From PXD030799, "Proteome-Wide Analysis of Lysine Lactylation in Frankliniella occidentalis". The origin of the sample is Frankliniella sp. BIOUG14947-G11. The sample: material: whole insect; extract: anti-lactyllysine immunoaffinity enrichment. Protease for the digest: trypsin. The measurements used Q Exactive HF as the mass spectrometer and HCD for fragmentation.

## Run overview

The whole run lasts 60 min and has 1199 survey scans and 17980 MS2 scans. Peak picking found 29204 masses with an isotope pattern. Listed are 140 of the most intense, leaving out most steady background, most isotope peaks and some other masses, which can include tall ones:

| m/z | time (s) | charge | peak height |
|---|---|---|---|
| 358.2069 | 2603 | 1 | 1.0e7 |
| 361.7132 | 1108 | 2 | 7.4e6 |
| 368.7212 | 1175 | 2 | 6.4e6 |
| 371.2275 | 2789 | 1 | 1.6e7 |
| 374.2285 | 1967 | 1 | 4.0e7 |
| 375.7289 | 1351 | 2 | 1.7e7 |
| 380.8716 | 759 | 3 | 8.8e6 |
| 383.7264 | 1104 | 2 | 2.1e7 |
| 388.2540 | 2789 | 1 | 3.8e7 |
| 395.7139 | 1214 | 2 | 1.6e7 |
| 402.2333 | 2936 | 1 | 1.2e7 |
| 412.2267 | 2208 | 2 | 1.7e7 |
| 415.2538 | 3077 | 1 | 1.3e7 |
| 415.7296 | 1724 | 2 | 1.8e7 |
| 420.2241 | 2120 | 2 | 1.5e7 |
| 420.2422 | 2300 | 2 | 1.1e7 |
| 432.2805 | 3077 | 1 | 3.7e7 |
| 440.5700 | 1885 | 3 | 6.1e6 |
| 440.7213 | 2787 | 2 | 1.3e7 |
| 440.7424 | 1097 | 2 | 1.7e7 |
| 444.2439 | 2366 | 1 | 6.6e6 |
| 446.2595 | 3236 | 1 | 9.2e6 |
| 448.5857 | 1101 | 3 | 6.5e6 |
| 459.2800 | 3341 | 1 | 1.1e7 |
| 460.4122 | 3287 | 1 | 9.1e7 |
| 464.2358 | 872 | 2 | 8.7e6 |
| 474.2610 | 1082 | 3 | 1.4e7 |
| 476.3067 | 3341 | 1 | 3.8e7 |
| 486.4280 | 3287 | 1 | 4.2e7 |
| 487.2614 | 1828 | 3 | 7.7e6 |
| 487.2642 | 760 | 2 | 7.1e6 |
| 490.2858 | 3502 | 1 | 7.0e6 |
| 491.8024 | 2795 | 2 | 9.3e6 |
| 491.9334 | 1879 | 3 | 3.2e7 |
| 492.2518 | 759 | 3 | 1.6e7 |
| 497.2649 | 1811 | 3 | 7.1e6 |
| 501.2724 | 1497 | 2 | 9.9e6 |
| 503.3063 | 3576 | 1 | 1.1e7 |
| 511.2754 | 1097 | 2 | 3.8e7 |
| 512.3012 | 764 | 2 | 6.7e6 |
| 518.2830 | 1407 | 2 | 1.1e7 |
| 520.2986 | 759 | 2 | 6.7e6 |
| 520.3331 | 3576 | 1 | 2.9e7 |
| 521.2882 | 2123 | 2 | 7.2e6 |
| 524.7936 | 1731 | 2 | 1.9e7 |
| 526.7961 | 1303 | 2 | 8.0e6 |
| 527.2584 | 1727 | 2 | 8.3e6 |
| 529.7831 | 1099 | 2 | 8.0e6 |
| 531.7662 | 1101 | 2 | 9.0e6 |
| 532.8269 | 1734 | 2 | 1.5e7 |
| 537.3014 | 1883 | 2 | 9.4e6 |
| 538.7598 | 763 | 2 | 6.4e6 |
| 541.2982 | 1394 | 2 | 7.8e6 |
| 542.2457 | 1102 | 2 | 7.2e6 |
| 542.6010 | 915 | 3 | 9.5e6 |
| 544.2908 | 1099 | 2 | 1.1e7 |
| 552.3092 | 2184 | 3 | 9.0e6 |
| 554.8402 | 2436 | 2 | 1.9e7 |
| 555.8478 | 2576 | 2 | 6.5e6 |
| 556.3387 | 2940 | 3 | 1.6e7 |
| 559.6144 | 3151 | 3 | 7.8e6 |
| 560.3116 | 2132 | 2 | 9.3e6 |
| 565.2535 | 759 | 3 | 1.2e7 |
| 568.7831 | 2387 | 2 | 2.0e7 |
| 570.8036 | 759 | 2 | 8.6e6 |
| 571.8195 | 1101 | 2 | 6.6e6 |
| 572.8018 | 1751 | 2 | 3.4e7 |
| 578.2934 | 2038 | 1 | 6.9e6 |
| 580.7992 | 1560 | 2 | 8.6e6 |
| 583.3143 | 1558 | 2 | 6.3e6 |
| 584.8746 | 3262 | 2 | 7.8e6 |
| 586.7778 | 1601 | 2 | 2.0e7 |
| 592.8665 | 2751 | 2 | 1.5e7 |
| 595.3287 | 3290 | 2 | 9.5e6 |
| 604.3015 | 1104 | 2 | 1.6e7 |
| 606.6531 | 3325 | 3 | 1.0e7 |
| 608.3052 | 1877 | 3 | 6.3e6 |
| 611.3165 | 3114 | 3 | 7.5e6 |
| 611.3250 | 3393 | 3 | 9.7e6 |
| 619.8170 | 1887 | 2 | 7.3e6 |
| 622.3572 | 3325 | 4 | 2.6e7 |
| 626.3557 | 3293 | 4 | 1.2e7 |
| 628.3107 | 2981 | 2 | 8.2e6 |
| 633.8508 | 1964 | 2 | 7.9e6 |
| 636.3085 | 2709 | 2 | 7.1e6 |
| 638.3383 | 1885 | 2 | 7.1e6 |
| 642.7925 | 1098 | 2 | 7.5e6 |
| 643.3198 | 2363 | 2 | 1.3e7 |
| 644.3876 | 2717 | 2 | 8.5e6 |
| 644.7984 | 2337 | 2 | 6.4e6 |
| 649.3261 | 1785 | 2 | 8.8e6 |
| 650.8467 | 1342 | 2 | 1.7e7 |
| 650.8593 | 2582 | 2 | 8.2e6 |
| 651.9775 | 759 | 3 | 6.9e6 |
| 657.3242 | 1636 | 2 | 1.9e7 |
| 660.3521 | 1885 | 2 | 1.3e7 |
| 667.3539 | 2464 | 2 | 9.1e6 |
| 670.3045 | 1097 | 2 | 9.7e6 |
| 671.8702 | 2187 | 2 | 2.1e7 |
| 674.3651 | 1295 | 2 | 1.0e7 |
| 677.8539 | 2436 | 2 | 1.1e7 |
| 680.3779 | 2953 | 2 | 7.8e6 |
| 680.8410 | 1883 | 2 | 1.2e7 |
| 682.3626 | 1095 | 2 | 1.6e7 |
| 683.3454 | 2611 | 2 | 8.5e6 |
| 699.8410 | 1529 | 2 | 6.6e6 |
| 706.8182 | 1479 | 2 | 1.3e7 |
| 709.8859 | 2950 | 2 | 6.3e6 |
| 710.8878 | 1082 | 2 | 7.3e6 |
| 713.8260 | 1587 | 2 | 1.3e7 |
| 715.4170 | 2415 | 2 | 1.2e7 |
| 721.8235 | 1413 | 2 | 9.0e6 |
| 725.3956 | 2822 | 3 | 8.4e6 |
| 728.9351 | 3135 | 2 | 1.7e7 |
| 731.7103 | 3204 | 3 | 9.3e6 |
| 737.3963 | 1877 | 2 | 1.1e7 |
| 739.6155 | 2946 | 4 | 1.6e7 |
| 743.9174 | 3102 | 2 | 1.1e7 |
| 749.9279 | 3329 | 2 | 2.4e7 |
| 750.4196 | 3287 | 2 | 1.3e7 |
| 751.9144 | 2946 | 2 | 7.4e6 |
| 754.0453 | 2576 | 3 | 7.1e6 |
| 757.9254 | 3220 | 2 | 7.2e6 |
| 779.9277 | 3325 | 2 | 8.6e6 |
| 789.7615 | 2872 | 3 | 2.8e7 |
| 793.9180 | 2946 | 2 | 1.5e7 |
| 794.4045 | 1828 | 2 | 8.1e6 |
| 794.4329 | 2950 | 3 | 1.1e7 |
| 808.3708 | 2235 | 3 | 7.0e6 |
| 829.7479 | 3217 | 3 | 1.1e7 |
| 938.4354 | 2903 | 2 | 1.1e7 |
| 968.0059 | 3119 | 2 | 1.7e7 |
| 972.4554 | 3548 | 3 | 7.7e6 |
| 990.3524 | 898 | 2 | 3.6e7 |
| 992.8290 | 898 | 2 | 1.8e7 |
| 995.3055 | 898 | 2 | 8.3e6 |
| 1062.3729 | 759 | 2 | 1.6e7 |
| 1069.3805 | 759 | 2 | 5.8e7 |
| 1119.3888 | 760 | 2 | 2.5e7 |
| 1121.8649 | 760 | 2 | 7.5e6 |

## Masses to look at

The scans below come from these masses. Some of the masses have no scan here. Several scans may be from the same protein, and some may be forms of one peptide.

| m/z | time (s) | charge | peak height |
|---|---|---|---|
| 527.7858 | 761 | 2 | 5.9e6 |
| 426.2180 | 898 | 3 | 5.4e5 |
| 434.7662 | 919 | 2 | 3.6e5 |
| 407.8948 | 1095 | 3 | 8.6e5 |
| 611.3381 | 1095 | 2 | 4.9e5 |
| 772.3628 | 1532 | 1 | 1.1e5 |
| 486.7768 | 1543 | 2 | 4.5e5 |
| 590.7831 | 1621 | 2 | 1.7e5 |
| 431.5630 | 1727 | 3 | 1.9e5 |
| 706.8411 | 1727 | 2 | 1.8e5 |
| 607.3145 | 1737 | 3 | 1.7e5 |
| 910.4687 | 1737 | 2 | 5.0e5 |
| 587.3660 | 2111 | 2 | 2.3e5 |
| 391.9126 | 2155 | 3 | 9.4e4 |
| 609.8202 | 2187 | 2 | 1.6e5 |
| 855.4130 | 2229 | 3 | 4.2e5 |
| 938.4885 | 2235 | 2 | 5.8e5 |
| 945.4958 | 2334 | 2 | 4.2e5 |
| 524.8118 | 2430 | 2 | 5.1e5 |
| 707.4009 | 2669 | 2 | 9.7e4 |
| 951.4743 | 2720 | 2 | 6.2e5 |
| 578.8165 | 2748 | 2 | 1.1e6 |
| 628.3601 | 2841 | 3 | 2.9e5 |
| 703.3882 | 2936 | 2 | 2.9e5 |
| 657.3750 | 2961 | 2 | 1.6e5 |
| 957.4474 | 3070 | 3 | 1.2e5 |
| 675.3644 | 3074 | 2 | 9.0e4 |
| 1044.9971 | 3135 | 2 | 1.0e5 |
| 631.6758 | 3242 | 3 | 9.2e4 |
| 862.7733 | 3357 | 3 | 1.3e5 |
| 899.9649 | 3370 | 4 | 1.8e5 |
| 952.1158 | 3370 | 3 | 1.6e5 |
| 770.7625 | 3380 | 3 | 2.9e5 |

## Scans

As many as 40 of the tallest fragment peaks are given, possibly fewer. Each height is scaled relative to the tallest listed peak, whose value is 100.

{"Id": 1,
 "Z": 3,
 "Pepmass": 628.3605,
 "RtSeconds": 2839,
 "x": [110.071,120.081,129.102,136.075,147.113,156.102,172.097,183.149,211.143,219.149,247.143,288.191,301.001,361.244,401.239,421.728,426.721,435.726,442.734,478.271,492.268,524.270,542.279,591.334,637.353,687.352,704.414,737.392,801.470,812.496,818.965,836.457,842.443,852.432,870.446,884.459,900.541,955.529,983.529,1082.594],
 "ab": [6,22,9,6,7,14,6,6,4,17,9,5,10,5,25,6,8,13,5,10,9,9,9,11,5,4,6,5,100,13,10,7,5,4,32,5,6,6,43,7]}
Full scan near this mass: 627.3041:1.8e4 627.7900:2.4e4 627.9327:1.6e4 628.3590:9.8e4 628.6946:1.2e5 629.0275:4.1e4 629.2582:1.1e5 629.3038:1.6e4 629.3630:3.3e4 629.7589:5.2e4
Candidate peptides:
- VFTGHAGK[+72.0211]LVPLTETIK | 90%
Identified fragments: 110.071 immonium H, 120.081 immonium F, 129.102 y1-H2O, 147.113 y1, 183.149 int(PL-CO), 211.143 int(PL), 219.149 a2, 247.143 b2, 361.244 y3, 401.239 y7++, 426.721 b8-H2O++, 435.726 b8++, 492.268 b9++, 542.279 int(PLTET), 591.334 y5, 704.414 y6, 801.470 y7, 818.965 y15++, 852.432 b8-H2O, 870.446 b8, 900.541 y8, 955.529 a9, 983.529 b9, 1082.594 b10

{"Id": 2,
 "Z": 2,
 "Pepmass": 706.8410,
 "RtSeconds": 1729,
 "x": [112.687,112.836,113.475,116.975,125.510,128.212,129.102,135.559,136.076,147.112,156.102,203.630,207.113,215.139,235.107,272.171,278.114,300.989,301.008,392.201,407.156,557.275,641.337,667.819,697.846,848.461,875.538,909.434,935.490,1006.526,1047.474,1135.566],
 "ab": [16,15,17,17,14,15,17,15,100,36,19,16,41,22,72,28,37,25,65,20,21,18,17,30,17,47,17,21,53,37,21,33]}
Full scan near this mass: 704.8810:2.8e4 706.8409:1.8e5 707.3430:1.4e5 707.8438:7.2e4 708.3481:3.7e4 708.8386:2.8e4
Candidate peptides:
- YNEASGGK[+72.0211]YVPR | 40%
Identified fragments: 136.076 immonium Y, 272.171 y2, 278.114 b2, 407.156 b3, 697.846 prec-H2O++, 848.461 y7, 935.490 y8, 1006.526 y9, 1135.566 y10

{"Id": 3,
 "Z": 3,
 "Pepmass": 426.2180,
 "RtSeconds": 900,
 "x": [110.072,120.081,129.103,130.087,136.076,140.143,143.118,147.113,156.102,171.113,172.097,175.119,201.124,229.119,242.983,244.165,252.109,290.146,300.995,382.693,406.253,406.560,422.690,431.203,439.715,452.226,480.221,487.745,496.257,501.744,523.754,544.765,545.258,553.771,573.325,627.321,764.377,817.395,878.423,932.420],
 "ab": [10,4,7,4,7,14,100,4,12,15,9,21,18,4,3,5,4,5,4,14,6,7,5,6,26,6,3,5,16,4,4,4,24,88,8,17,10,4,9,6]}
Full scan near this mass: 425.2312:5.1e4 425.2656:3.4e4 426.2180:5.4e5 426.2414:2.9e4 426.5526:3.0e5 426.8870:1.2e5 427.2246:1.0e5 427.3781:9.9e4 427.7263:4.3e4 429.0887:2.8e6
Candidate peptides:
- GIDINHK[+72.0211]HDR | 90%
Identified fragments: 110.072 immonium H, 143.118 a2, 171.113 b2, 175.119 y1, 201.124 int(ID-CO), 229.119 int(ID), 252.109 int(NH), 290.146 y2, 382.693 y5++, 431.203 y6-NH3++, 439.715 y6++, 452.226 int(NHK[+72.0211]), 480.221 int(DINH), 487.745 y7-NH3++, 496.257 y7++, 544.765 y8-H2O++, 545.258 y8-NH3++, 553.771 y8++, 627.321 y4, 764.377 y5, 878.423 y6

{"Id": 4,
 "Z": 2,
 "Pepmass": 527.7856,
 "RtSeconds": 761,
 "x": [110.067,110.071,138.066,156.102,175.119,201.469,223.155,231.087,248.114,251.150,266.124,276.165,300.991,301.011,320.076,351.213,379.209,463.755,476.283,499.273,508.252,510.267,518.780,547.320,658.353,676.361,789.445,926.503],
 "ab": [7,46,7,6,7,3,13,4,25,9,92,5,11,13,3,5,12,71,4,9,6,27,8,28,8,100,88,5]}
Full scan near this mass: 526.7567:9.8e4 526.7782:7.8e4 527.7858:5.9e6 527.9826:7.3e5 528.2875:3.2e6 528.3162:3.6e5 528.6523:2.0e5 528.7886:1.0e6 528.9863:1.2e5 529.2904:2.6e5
Candidate peptides:
- GAHIEAK[+72.0211]TR | 90%
Identified fragments: 110.071 immonium H, 175.119 y1, 223.155 int(HI-CO), 248.114 b3-H2O, 251.150 int(HI), 266.124 b3, 276.165 y2, 351.213 a4, 379.209 b4, 463.755 y7++, 476.283 y3, 499.273 y8++, 508.252 b5, 518.780 prec-H2O++, 547.320 y4, 658.353 y5-H2O, 676.361 y5, 789.445 y6, 926.503 y7

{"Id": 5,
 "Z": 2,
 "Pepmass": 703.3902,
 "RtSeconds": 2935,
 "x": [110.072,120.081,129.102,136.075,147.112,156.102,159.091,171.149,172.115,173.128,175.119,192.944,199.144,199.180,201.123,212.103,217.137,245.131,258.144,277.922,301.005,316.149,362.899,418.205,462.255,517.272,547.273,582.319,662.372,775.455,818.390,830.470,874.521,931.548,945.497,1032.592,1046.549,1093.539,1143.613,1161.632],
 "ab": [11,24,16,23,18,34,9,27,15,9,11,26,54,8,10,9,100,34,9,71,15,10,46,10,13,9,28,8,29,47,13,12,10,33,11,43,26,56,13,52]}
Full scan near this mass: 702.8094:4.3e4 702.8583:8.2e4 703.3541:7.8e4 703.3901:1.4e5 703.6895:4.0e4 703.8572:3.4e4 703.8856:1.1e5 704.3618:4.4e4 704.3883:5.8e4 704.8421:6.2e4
Candidate peptides:
- MIETGVISLK[+72.0211]DK | 90%
Identified fragments: 129.102 y1-H2O, 147.112 y1, 217.137 a2, 245.131 b2, 258.144 int(TGV), 462.255 y3, 662.372 y5, 775.455 y6, 874.521 y7, 931.548 y8, 1032.592 y9, 1143.613 y10-H2O, 1161.632 y10

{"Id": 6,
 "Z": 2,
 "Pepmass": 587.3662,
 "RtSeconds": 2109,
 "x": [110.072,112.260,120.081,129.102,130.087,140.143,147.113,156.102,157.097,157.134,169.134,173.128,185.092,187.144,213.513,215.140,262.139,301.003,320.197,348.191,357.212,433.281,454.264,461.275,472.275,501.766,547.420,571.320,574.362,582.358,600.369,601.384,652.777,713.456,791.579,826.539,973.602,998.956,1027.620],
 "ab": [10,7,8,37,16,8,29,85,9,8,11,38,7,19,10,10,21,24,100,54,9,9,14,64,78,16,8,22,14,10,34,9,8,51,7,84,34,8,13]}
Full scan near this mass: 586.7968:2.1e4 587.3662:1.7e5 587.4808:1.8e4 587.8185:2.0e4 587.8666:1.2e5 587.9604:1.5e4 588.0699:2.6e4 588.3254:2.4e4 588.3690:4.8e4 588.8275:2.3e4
Candidate peptides:
- K[+72.0211]FIIKPIDK | 90%
Identified fragments: 120.081 immonium F, 129.102 y1-H2O, 130.087 y1-NH3, 147.113 y1, 173.128 a1, 262.139 y2, 320.197 a2, 348.191 b2, 357.212 y3-H2O, 433.281 a3, 454.264 y4-H2O, 461.275 b3, 472.275 y4, 574.362 b4, 582.358 y5-H2O, 600.369 y5, 713.456 y6, 826.539 y7, 973.602 y8, 1027.620 b8

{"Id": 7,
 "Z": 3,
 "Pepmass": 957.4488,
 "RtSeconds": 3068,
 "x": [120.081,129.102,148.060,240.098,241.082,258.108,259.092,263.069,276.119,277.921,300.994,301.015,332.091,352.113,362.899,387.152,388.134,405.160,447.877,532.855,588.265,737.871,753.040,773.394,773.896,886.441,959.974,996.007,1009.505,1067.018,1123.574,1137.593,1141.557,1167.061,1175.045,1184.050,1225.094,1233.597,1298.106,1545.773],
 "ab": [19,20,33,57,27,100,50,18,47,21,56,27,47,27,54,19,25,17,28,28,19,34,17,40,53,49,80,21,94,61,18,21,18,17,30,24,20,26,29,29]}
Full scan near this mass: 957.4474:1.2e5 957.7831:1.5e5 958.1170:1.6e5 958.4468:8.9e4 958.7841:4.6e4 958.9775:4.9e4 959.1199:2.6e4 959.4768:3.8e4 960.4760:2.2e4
Candidate peptides:
- GPVGSK[+72.0211]HFAAIHAEAPEFVDM[+15.9949]SVEQE | 40%
Identified fragments: 120.081 immonium F, 148.060 y1, 258.108 y2-H2O, 259.092 y2-NH3, 263.069 int(DM[+15.9949]), 276.119 y2, 387.152 y3-H2O, 388.134 y3-NH3, 405.160 y3, 588.265 int(PEFVD), 737.871 b14++, 773.394 b15++, 773.896 b15++ 13C, 886.441 b17++, 959.974 b18++, 1009.505 b19++, 1067.018 b20++, 1137.593 b11, 1175.045 b22-H2O++, 1184.050 b22++, 1233.597 b23++, 1298.106 b24++, 1545.773 b15

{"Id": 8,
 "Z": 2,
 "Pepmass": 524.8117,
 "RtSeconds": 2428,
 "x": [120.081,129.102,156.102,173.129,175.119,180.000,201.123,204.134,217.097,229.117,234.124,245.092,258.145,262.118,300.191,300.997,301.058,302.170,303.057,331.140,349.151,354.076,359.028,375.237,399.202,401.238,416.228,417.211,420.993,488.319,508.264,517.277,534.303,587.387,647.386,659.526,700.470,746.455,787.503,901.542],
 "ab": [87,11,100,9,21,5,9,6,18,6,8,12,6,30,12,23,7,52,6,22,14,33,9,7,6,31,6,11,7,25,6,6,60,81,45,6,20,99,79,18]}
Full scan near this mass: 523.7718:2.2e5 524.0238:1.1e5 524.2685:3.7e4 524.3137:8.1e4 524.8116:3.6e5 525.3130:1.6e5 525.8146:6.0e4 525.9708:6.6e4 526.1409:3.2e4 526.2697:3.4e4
Candidate peptides:
- FNSIVLK[+72.0211]R | 90%
Identified fragments: 120.081 immonium F, 173.129 int(SI-CO), 175.119 y1, 201.123 int(SI), 234.124 a2, 245.092 b2-NH3, 262.118 b2, 300.191 int(SIV), 331.140 b3-H2O, 349.151 b3, 375.237 y2, 488.319 y3, 587.387 y4, 700.470 y5, 787.503 y6, 901.542 y7

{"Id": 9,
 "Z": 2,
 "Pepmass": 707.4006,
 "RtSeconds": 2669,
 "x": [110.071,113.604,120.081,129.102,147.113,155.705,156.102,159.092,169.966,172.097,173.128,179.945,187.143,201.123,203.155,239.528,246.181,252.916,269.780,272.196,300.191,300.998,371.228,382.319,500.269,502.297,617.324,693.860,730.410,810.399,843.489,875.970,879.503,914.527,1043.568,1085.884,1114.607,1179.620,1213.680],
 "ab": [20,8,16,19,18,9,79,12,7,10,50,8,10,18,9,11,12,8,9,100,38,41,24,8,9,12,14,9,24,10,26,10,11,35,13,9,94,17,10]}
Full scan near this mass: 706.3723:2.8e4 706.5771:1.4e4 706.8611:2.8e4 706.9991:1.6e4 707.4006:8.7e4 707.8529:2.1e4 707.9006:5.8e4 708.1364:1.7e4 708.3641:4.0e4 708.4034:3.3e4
Candidate peptides:
- K[+72.0211]VAEALIDNAAVK | 90%
Identified fragments: 129.102 y1-H2O, 147.113 y1, 173.128 a1, 246.181 y2, 272.196 a2, 300.191 b2, 371.228 b3, 500.269 b4, 502.297 y5, 617.324 y6, 730.410 y7, 843.489 y8, 914.527 y9, 1043.568 y10, 1114.607 y11, 1213.680 y12

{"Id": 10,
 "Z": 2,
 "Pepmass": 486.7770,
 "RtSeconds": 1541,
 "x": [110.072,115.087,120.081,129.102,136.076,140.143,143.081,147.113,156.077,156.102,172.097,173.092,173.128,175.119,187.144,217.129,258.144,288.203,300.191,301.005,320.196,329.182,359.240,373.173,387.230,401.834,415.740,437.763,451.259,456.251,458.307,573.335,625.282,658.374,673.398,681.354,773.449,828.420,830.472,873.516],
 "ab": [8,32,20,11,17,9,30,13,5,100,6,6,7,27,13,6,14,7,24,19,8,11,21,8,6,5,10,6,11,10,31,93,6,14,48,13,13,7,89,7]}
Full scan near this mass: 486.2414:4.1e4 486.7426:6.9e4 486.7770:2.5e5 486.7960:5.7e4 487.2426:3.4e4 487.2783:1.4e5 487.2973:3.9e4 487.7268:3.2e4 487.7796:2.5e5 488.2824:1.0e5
Candidate peptides:
- AAGK[+72.0211]DVALR | 90%
Identified fragments: 115.087 a2, 143.081 b2, 175.119 y1, 258.144 int(GK[+72.0211]), 288.203 y2, 329.182 int(AGK[+72.0211]), 359.240 y3, 373.173 int(GK[+72.0211]D), 387.230 y6++, 415.740 y7++, 451.259 y8++, 458.307 y4, 573.335 y5, 773.449 y6, 830.472 y7

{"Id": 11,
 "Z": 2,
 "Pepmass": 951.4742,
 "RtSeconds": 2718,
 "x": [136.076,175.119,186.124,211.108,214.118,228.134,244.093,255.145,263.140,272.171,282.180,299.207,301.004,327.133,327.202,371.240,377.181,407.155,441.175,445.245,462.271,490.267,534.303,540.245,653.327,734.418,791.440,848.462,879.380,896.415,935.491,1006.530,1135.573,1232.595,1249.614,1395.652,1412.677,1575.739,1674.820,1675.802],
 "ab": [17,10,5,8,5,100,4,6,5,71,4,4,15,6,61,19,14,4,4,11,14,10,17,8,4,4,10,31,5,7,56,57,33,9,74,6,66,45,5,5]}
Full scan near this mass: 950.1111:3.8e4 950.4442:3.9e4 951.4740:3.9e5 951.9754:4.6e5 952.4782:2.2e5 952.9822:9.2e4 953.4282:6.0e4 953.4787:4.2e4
Candidate peptides:
- INVYYNEASGGK[+72.0211]YVPR | 90%
Identified fragments: 136.076 immonium Y, 175.119 y1, 186.124 int(NV-CO), 211.108 b2-NH3, 214.118 int(NV), 228.134 b2, 244.093 int(NE), 255.145 y2-NH3, 263.140 int(VY), 272.171 y2, 299.207 a3, 327.133 int(YY), 327.202 b3, 371.240 y3, 377.181 int(NVY), 407.155 int(YNE), 441.175 int(YYN), 462.271 a4, 490.267 b4, 534.303 y4, 540.245 int(NVYY), 653.327 b5, 734.418 y5, 791.440 y6, 848.462 y7, 879.380 b7-NH3, 896.415 b7, 935.491 y8, 1006.530 y9, 1135.573 y10, 1232.595 y11-NH3, 1249.614 y11, 1395.652 y12-NH3, 1412.677 y12, 1575.739 y13, 1674.820 y14

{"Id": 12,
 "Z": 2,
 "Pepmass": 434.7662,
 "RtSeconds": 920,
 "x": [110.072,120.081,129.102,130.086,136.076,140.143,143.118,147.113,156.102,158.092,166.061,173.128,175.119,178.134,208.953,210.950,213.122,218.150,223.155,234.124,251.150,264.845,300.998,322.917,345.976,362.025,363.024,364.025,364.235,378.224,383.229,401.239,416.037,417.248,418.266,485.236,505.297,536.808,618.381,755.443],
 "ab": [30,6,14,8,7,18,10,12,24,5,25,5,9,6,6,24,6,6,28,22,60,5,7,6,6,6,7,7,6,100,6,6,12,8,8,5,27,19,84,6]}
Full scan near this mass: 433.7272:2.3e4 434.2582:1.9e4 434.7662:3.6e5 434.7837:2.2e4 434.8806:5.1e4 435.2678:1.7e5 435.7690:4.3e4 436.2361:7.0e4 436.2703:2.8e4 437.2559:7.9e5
Candidate peptides:
- LHLSK[+72.0211]AK | 90%
Identified fragments: 110.072 immonium H, 129.102 y1-H2O, 130.086 y1-NH3, 147.113 y1, 218.150 y2, 223.155 a2, 251.150 b2, 364.235 b3, 378.224 y6++, 401.239 y3-NH3, 418.266 y3, 505.297 y4, 618.381 y5, 755.443 y6

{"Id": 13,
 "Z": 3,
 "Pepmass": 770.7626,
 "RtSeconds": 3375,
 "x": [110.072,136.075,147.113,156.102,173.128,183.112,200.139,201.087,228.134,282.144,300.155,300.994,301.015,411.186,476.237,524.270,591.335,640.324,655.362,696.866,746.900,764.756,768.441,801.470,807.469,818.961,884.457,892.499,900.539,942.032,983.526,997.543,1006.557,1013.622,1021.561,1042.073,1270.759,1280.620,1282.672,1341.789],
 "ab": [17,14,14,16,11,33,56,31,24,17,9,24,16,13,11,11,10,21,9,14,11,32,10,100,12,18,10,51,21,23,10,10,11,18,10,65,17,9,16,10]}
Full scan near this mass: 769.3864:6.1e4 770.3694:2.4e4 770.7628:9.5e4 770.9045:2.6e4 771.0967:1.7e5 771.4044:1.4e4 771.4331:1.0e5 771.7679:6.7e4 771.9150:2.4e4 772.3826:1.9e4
Against scan 1, the neutral mass is about 427.21 Da heavier. The peaks in common include scan 1's y1, y5, y7, y8 and y15++.
Candidate peptides:
- QVAEVFTGHAGK[+72.0211]LVPLTETIK | 90%
Identified fragments: 110.072 immonium H, 147.113 y1, 200.139 a2, 201.087 int(AE), 228.134 b2, 282.144 b3-NH3, 300.155 int(VAE), 411.186 b4-NH3, 476.237 b9-H2O++, 591.335 y5, 640.324 b12-H2O++, 655.362 int(PLTETI), 696.866 b13-H2O++, 764.756 prec-H2O+++, 768.441 y14++, 801.470 y7, 818.961 y15++, 892.499 y16++, 900.539 y8, 942.032 y17++, 997.543 y18-H2O++, 1006.557 y18++, 1013.622 y9, 1042.073 y19++, 1270.759 y11, 1280.620 b12-NH3, 1341.789 y12

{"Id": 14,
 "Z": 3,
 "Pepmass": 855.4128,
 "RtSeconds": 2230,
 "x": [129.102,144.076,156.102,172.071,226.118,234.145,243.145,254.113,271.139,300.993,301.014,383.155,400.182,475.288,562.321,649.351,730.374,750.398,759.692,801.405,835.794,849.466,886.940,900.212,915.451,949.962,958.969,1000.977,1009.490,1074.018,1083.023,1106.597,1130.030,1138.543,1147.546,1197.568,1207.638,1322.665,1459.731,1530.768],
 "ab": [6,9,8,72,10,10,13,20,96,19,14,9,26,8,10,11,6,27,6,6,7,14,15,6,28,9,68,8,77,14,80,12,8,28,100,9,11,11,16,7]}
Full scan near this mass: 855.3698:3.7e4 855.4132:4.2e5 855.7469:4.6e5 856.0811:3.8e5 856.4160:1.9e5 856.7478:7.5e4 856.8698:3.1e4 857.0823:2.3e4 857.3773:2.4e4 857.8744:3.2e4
Candidate peptides:
- NGVEFTSGGNAAHDTGK[+72.0211]VTSSLQSK | 90%
Identified fragments: 129.102 y1-H2O, 144.076 a2, 172.071 b2, 234.145 y2, 243.145 a3, 254.113 b3-NH3, 271.139 b3, 383.155 b4-NH3, 400.182 b4, 475.288 y4, 562.321 y5, 649.351 y6, 730.374 y13++, 750.398 y7, 801.405 y15++, 849.466 y8, 886.940 y17++, 915.451 y18++, 949.962 y19-H2O++, 958.969 y19++, 1000.977 y20-NH3++, 1009.490 y20++, 1074.018 y21-H2O++, 1083.023 y21++, 1106.597 y10, 1138.543 y22-H2O++, 1147.546 y22++, 1207.638 y11, 1322.665 y12, 1459.731 y13, 1530.768 y14

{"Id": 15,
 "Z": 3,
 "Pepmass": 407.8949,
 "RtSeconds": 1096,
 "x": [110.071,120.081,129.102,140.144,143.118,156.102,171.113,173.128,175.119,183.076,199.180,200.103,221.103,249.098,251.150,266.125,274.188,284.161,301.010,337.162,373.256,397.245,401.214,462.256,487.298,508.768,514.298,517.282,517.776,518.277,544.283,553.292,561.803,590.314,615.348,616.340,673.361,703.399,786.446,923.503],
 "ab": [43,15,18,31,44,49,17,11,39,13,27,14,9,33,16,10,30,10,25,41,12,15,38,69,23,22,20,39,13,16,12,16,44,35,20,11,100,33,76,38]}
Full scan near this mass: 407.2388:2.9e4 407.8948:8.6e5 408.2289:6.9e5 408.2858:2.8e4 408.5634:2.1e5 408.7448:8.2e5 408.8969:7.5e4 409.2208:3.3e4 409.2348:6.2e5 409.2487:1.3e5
Candidate peptides:
- VAQHLGENVVR | 99%
Identified fragments: 110.071 immonium H, 143.118 a2, 171.113 b2, 175.119 y1, 200.103 int(AQ), 251.150 int(HL), 266.125 int(QH), 274.188 y2, 337.162 int(AQH), 373.256 y3, 462.256 y8++, 487.298 y4, 517.282 y9-H2O++, 517.776 y9-NH3++, 518.277 y9-NH3++ 13C, 553.292 y10-NH3++, 561.803 y10++, 616.340 y5, 673.361 y6, 786.446 y7, 923.503 y8

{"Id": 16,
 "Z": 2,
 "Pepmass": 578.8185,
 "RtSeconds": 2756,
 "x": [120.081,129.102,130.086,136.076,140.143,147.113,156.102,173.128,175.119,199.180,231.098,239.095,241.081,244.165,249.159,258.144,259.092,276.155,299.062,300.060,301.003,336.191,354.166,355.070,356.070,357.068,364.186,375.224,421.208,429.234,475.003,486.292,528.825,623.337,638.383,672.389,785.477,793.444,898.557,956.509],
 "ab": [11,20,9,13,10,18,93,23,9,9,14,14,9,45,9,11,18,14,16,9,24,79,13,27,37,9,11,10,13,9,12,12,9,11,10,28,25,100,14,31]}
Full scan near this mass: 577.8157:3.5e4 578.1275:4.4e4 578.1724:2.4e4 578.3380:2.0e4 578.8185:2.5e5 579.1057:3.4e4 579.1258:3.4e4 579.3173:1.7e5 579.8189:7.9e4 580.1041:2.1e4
Candidate peptides:
- K[+72.0211]YGLTFVEK | 90%
Identified fragments: 120.081 immonium F, 129.102 y1-H2O, 130.086 y1-NH3, 136.076 immonium Y, 147.113 y1, 173.128 a1, 258.144 y2-H2O, 276.155 y2, 336.191 a2, 364.186 b2, 375.224 y3, 421.208 b3, 623.337 y5, 793.444 y7, 956.509 y8

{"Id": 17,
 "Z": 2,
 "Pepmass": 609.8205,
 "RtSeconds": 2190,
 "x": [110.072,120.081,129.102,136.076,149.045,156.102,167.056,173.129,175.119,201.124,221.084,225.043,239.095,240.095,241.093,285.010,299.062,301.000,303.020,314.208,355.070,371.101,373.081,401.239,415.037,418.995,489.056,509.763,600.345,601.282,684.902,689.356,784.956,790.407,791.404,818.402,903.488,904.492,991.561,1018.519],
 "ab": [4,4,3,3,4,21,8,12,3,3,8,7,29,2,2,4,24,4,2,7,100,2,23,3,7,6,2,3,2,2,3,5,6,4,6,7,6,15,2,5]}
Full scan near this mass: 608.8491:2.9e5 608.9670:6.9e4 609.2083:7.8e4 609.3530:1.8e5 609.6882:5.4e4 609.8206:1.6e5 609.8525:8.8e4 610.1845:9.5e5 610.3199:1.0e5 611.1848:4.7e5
Candidate peptides:
- SLK[+72.0211]EDLAQSR | 40%
Identified fragments: 173.129 a2, 175.119 y1, 201.124 b2, 401.239 b3, 509.763 y8++, 689.356 y6, 818.402 y7, 1018.519 y8

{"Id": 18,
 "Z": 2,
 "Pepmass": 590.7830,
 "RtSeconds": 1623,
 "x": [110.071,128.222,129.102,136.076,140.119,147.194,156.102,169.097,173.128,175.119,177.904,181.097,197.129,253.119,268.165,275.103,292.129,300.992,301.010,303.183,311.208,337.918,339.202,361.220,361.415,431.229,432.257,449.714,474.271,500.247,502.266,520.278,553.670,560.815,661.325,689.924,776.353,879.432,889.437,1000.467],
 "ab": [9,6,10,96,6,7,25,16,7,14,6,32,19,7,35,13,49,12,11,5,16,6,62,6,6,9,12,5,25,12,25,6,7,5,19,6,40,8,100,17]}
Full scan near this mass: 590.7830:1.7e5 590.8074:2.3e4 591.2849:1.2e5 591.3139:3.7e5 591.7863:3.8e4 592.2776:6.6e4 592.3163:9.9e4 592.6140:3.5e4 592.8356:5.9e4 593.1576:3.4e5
Candidate peptides:
- YQLDNDASVR | 99%
Identified fragments: 136.076 immonium Y, 175.119 y1, 275.103 b2-NH3, 292.129 b2, 361.220 y3, 432.257 y4, 500.247 y9-H2O++, 661.325 y6, 776.353 y7, 889.437 y8, 1000.467 y9-NH3

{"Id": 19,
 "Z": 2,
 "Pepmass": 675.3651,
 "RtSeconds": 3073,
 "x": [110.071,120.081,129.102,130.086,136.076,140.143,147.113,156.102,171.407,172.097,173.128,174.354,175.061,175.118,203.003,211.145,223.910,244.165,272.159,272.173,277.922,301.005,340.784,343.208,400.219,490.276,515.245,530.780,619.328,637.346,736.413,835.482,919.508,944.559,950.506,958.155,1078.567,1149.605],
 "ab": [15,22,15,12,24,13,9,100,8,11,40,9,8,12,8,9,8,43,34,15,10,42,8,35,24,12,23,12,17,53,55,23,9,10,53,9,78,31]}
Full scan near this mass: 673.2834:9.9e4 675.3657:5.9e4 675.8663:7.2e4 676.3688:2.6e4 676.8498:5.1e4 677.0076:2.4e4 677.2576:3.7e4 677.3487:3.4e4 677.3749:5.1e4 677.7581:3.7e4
Candidate peptides:
- K[+72.0211]AQDVVFFAPR | 90%
Identified fragments: 120.081 immonium F, 173.128 a1, 175.118 y1, 244.165 a2, 272.159 b2, 272.173 y2, 343.208 y3, 400.219 b3, 490.276 y4, 515.245 b4, 530.780 b9-H2O++, 637.346 y5, 736.413 y6, 835.482 y7, 950.506 y8, 1149.605 y10

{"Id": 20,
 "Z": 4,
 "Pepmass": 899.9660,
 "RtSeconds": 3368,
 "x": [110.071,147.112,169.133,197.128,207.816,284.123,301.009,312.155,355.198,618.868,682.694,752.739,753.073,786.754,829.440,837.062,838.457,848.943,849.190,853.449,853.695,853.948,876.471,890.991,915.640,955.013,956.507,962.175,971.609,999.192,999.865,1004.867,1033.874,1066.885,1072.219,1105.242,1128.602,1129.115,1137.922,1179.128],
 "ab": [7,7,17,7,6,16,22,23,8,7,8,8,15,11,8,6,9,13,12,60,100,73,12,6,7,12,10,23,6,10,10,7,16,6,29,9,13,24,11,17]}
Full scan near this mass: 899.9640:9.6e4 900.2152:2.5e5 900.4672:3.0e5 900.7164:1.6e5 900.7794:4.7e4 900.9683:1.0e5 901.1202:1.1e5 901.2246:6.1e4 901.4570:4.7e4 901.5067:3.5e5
Candidate peptides:
- DAPVDSQGK[+72.0211]NGVTPLHVASHYDHQSVALLLLDK | 35%
Identified fragments: 110.071 immonium H, 147.112 y1, 284.123 b3, 312.155 int(PVD), 355.198 int(GVTP), 618.868 y11++, 682.694 y18+++, 752.739 y20+++, 753.073 y20+++ 13C, 838.457 y23+++, 853.449 y31++++, 853.695 y31++++ 13C, 853.948 y31++++ 13C2, 876.471 y24+++, 955.013 y17++, 962.175 y26+++, 971.609 y9, 1004.867 y27+++, 1033.874 y28+++, 1072.219 y29+++, 1105.242 y30+++, 1128.602 y20++, 1179.128 y21++

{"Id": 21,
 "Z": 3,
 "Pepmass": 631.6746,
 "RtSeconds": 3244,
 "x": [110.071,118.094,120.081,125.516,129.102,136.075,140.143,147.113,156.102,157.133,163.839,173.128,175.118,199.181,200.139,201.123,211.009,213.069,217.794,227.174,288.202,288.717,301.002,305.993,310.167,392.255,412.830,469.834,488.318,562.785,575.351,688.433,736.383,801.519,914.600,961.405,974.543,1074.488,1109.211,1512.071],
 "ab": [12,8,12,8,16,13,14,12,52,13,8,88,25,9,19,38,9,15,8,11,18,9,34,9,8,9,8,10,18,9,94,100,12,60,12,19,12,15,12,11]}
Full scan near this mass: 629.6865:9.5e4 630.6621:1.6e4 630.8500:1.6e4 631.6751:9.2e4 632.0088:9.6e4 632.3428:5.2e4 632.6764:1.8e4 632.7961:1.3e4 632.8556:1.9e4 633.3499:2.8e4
Candidate peptides:
- SLGGGTGSGM[+15.9949]GTLLISK[+72.0211]IR | 20%
- SLGGGTGSGM[+15.9949]GTLIISK[+72.0211]IR | 20%
The I/L forms fit the peaks equally well.
Identified fragments, assuming the first: 173.128 a2, 175.118 y1, 199.181 int(LL-CO), 201.123 b2, 227.174 int(LL), 288.202 y2, 392.255 y6-H2O++, 488.318 y3, 575.351 y4, 688.433 y5, 801.519 y6, 914.600 y7, 961.405 b12-H2O, 1074.488 b13-H2O

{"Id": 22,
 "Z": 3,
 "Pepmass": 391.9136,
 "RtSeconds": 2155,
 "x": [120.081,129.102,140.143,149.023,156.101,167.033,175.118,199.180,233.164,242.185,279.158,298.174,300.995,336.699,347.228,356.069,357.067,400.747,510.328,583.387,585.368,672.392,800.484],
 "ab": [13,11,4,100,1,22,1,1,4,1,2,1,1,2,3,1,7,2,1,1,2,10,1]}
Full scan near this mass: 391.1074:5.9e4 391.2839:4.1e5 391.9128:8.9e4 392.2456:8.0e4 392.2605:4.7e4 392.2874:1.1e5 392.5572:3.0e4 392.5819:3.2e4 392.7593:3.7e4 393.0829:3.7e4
Candidate peptides:
- FIIKPIDK[+72.0211]K | 40%
Identified fragments: 120.081 immonium F, 129.102 y1-H2O, 233.164 a2, 336.699 y5++, 347.228 y2, 400.747 y6++, 672.392 y5, 800.484 y6

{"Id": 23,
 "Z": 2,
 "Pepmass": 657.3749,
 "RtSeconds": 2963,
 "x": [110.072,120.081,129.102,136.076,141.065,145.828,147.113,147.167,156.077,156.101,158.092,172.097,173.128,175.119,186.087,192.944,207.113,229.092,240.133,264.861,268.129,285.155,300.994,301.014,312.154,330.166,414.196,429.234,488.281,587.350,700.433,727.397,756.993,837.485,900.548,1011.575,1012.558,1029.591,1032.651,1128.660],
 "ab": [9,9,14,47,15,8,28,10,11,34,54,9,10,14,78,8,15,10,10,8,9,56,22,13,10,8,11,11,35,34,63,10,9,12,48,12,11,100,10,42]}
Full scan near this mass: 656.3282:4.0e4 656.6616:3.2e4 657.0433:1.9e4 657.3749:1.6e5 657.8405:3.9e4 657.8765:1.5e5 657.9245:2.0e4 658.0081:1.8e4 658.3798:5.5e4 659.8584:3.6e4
Candidate peptides:
- NAVEK[+86.0368]VVNNIK | 90%
Identified fragments: 129.102 y1-H2O, 147.113 y1, 158.092 a2, 186.087 b2, 229.092 int(NN), 268.129 b3-NH3, 285.155 b3, 414.196 b4, 488.281 y4, 587.350 y5, 727.397 b6, 900.548 y7, 1011.575 y8-H2O, 1012.558 y8-NH3, 1029.591 y8, 1128.660 y9

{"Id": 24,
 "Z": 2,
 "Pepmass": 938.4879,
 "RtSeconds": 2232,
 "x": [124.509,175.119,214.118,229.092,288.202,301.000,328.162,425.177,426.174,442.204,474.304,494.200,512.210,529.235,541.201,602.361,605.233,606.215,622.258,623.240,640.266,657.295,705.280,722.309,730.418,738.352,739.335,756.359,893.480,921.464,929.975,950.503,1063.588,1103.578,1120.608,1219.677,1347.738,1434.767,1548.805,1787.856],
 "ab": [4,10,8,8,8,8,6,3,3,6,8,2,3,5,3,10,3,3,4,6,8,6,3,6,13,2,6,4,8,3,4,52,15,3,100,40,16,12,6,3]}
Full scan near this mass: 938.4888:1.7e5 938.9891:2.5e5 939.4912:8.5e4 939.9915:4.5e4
Candidate peptides:
- VNNNSQVGLGYQQK[+58.0055]LR | 75%
Identified fragments: 175.119 y1, 214.118 b2, 229.092 int(NN), 288.202 y2, 328.162 b3, 425.177 b4-NH3, 442.204 b4, 474.304 y3, 512.210 b5-NH3, 529.235 b5, 602.361 y4, 640.266 b6-NH3, 657.295 b6, 730.418 y5, 738.352 b7-H2O, 739.335 b7-NH3, 756.359 b7, 893.480 y6, 929.975 prec-NH3++, 950.503 y7, 1063.588 y8, 1103.578 y9-NH3, 1120.608 y9, 1219.677 y10, 1347.738 y11, 1434.767 y12, 1548.805 y13

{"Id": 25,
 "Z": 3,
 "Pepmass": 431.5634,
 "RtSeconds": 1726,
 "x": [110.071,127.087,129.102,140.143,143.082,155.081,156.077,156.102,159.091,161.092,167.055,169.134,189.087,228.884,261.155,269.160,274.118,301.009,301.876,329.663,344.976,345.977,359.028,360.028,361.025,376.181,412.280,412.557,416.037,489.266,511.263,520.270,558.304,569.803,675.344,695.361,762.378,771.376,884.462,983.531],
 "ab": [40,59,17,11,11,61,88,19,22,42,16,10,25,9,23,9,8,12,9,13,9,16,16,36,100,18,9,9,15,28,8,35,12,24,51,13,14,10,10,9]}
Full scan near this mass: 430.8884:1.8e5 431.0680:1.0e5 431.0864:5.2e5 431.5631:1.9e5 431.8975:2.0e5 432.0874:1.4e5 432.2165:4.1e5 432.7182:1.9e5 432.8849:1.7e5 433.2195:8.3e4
Candidate peptides:
- GPVGSK[+72.0211]HFAAIH | 90%
Identified fragments: 110.071 immonium H, 127.087 a2, 155.081 b2, 156.077 y1, 269.160 y2, 412.557 y11+++, 511.263 y9-H2O++, 520.270 y9++, 558.304 y5, 569.803 y10++, 695.361 y6

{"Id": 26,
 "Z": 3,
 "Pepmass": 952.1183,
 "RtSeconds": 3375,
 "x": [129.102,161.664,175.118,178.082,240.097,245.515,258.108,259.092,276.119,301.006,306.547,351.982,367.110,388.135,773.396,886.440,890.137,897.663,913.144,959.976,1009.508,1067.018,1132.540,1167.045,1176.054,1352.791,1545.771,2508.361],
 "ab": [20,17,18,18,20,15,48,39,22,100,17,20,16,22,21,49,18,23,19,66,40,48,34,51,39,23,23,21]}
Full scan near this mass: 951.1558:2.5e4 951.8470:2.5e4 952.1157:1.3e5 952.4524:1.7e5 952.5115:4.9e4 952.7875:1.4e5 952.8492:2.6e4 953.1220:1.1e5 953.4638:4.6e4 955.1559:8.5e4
Candidate peptides:
- GPVGSK[+72.0211]HFAAIHAEAPEFVDMSVEQE | 40%
Identified fragments: 258.108 y2-H2O, 259.092 y2-NH3, 276.119 y2, 388.135 y3-NH3, 773.396 b15++, 886.440 b17++, 959.976 b18++, 1009.508 b19++, 1067.018 b20++, 1132.540 b21++, 1167.045 b22-H2O++, 1176.054 b22++, 1545.771 b15

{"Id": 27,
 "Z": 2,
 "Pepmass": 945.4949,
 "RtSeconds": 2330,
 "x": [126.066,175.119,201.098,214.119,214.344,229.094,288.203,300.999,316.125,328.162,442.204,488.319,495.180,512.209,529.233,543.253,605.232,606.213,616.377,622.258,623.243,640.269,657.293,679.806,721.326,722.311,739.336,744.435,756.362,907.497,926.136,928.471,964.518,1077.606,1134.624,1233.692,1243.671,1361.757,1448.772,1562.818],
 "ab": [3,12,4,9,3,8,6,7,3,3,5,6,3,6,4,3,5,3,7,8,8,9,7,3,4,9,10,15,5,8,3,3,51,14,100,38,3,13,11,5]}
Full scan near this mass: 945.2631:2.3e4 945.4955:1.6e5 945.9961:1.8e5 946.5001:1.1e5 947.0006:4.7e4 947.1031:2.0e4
Candidate peptides:
- VNNNSQVGLGYQQK[+72.0211]LR | 90%
Identified fragments: 175.119 y1, 201.098 int(NN-CO), 214.119 b2, 229.094 int(NN), 288.203 y2, 316.125 int(NNS), 328.162 b3, 442.204 b4, 488.319 y3, 512.209 b5-NH3, 529.233 b5, 616.377 y4, 640.269 b6-NH3, 657.293 b6, 739.336 b7-NH3, 744.435 y5, 756.362 b7, 907.497 y6, 964.518 y7, 1077.606 y8, 1134.624 y9, 1233.692 y10, 1361.757 y11, 1448.772 y12, 1562.818 y13

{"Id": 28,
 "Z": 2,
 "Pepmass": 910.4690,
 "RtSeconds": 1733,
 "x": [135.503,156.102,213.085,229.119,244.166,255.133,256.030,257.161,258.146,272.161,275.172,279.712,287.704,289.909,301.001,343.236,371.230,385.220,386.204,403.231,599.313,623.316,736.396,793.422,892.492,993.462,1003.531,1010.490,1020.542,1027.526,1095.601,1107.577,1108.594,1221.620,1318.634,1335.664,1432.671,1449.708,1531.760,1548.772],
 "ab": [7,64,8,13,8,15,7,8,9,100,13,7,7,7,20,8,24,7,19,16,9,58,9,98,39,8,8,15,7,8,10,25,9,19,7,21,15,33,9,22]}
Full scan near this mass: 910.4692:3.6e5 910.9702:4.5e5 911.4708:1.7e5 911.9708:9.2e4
Candidate peptides:
- AK[+72.0211]VNNNSQVGLGYQQK | 90%
Identified fragments: 244.166 a2, 255.133 b2-NH3, 257.161 y2-H2O, 258.146 y2-NH3, 272.161 b2, 275.172 y2, 343.236 a3, 371.230 b3, 385.220 y3-H2O, 386.204 y3-NH3, 403.231 y3, 599.313 b5, 623.316 y5, 736.396 y6, 793.422 y7, 892.492 y8, 1003.531 y9-NH3, 1010.490 b9-NH3, 1020.542 y9, 1027.526 b9, 1107.577 y10, 1221.620 y11, 1318.634 y12-NH3, 1335.664 y12, 1432.671 y13-NH3, 1449.708 y13, 1531.760 y14-NH3, 1548.772 y14

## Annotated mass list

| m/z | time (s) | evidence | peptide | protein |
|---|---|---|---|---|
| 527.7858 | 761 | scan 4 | GAHIEAK[+72.0211]TR | Uncharacterized protein LOC113210314 isoform X1 (A0A9C6U6A1) |
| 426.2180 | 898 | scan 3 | GIDINHK[+72.0211]HDR | Large ribosomal subunit protein eL18 (A0A6J1S8U1) |
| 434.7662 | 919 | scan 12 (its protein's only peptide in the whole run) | LHLSK[+72.0211]AK | Translocating chain-associated membrane protein 1 (A0A9C6TZ32) (rests on one peptide) |
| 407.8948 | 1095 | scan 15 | VAQHLGENVVR | ATP synthase subunit beta (A0A6J1TNW4) |
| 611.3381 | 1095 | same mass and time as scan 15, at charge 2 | VAQHLGENVVR | ATP synthase subunit beta (A0A6J1TNW4) |
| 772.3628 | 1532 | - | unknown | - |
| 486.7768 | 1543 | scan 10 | AAGK[+72.0211]DVALR | Aminomethyltransferase (A0A6J1RSE4) |
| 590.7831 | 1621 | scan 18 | YQLDNDASVR | Voltage-dependent anion-selective channel (A0A6J1RZA3) |
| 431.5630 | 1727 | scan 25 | GPVGSK[+72.0211]HFAAIH | ATP synthase subunit beta (A0A6J1TNW4) |
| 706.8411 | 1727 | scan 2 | YNEASGGK[+72.0211]YVPR (only a guess) | Tubulin beta chain (A0A6J1SKX3), if the peptide is right |
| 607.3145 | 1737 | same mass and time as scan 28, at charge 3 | AK[+72.0211]VNNNSQVGLGYQQK | Voltage-dependent anion-selective channel (A0A6J1RZA3) |
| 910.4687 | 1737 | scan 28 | AK[+72.0211]VNNNSQVGLGYQQK | Voltage-dependent anion-selective channel (A0A6J1RZA3) |
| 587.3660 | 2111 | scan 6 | K[+72.0211]FIIKPIDK | Moesin/ezrin/radixin homolog 1 (A0A6J1TQ33) |
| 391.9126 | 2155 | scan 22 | FIIKPIDK[+72.0211]K (only a guess) | Moesin/ezrin/radixin homolog 1 (A0A6J1TQ33), if the peptide is right |
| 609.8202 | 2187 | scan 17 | SLK[+72.0211]EDLAQSR (only a guess) | Moesin/ezrin/radixin homolog 1 (A0A6J1TQ33), if the peptide is right |
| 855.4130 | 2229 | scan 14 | NGVEFTSGGNAAHDTGK[+72.0211]VTSSLQSK | Voltage-dependent anion-selective channel (A0A6J1RZA3) |
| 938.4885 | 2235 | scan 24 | VNNNSQVGLGYQQK[+58.0055]LR (uncertain) | Voltage-dependent anion-selective channel (A0A6J1RZA3), if the peptide is right |
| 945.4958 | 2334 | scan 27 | VNNNSQVGLGYQQK[+72.0211]LR | Voltage-dependent anion-selective channel (A0A6J1RZA3) |
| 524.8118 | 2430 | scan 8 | FNSIVLK[+72.0211]R | Large ribosomal subunit protein eL18 (A0A6J1S8U1) |
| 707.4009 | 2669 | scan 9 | K[+72.0211]VAEALIDNAAVK | Aminomethyltransferase (A0A6J1RSE4) |
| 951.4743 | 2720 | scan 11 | INVYYNEASGGK[+72.0211]YVPR | Tubulin beta chain (A0A6J1SKX3) |
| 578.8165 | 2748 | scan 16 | K[+72.0211]YGLTFVEK | Voltage-dependent anion-selective channel (A0A6J1RZA3) |
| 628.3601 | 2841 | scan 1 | VFTGHAGK[+72.0211]LVPLTETIK | ATP synthase subunit beta (A0A6J1TNW4) |
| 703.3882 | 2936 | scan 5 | MIETGVISLK[+72.0211]DK | ATP synthase subunit beta (A0A6J1TNW4) |
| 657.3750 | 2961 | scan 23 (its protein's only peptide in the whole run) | NAVEK[+86.0368]VVNNIK | Translation initiation factor eIF2B subunit alpha (A0AAE1L888) (rests on one peptide) |
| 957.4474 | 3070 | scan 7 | GPVGSK[+72.0211]HFAAIHAEAPEFVDM[+15.9949]SVEQE (only a guess) | ATP synthase subunit beta (A0A6J1TNW4), if the peptide is right |
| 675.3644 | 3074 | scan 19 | K[+72.0211]AQDVVFFAPR | Moesin/ezrin/radixin homolog 1 (A0A6J1TQ33) |
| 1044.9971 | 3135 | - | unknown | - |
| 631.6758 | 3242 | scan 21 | SLGGGTGSGM[+15.9949]GTLLISK[+72.0211]IR (only a guess) | Tubulin beta chain (A0A6J1SKX3), if the peptide is right |
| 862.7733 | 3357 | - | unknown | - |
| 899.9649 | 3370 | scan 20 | DAPVDSQGK[+72.0211]NGVTPLHVASHYDHQSVALLLLDK (only a guess) | Uncharacterized protein LOC113210314 isoform X1 (A0A9C6U6A1), if the peptide is right |
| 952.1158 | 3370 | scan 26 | GPVGSK[+72.0211]HFAAIHAEAPEFVDMSVEQE (only a guess) | ATP synthase subunit beta (A0A6J1TNW4), if the peptide is right |
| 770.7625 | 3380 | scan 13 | QVAEVFTGHAGK[+72.0211]LVPLTETIK | ATP synthase subunit beta (A0A6J1TNW4) |

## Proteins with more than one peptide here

- Scans 1, 5, 13, 15 and 25: 5 peptides of ATP synthase subunit beta (LOC113218387, A0A6J1TNW4, Frankliniella occidentalis). These scans cover residues 96-106, 153-164, 247-258 and 466-486 of its 525 residues. Scans 7 and 26 may belong here too.
- Scans 3 and 8: 2 peptides of Large ribosomal subunit protein eL18 (LOC113204639, A0A6J1S8U1, Frankliniella occidentalis). These scans cover residues 2-11 and 43-50 of its 188 residues.
- Scans 6 and 19: 2 peptides of Moesin/ezrin/radixin homolog 1 (LOC113217228, A0A6J1TQ33, Frankliniella occidentalis). These scans cover residues 254-273 of its 573 residues. Scans 17 and 22 may belong here too.
- Scans 9 and 10: 2 peptides of Aminomethyltransferase (LOC113201701, A0A6J1RSE4, Frankliniella occidentalis). These scans cover residues 206-214 and 286-298 of its 453 residues.
- Scans 14, 16, 18, 27 and 28: 5 peptides of Voltage-dependent anion-selective channel (LOC113202320, A0A6J1RZA3, Frankliniella occidentalis). These scans cover residues 36-60, 65-73 and 224-251 of its 282 residues. Scan 24 may belong here too.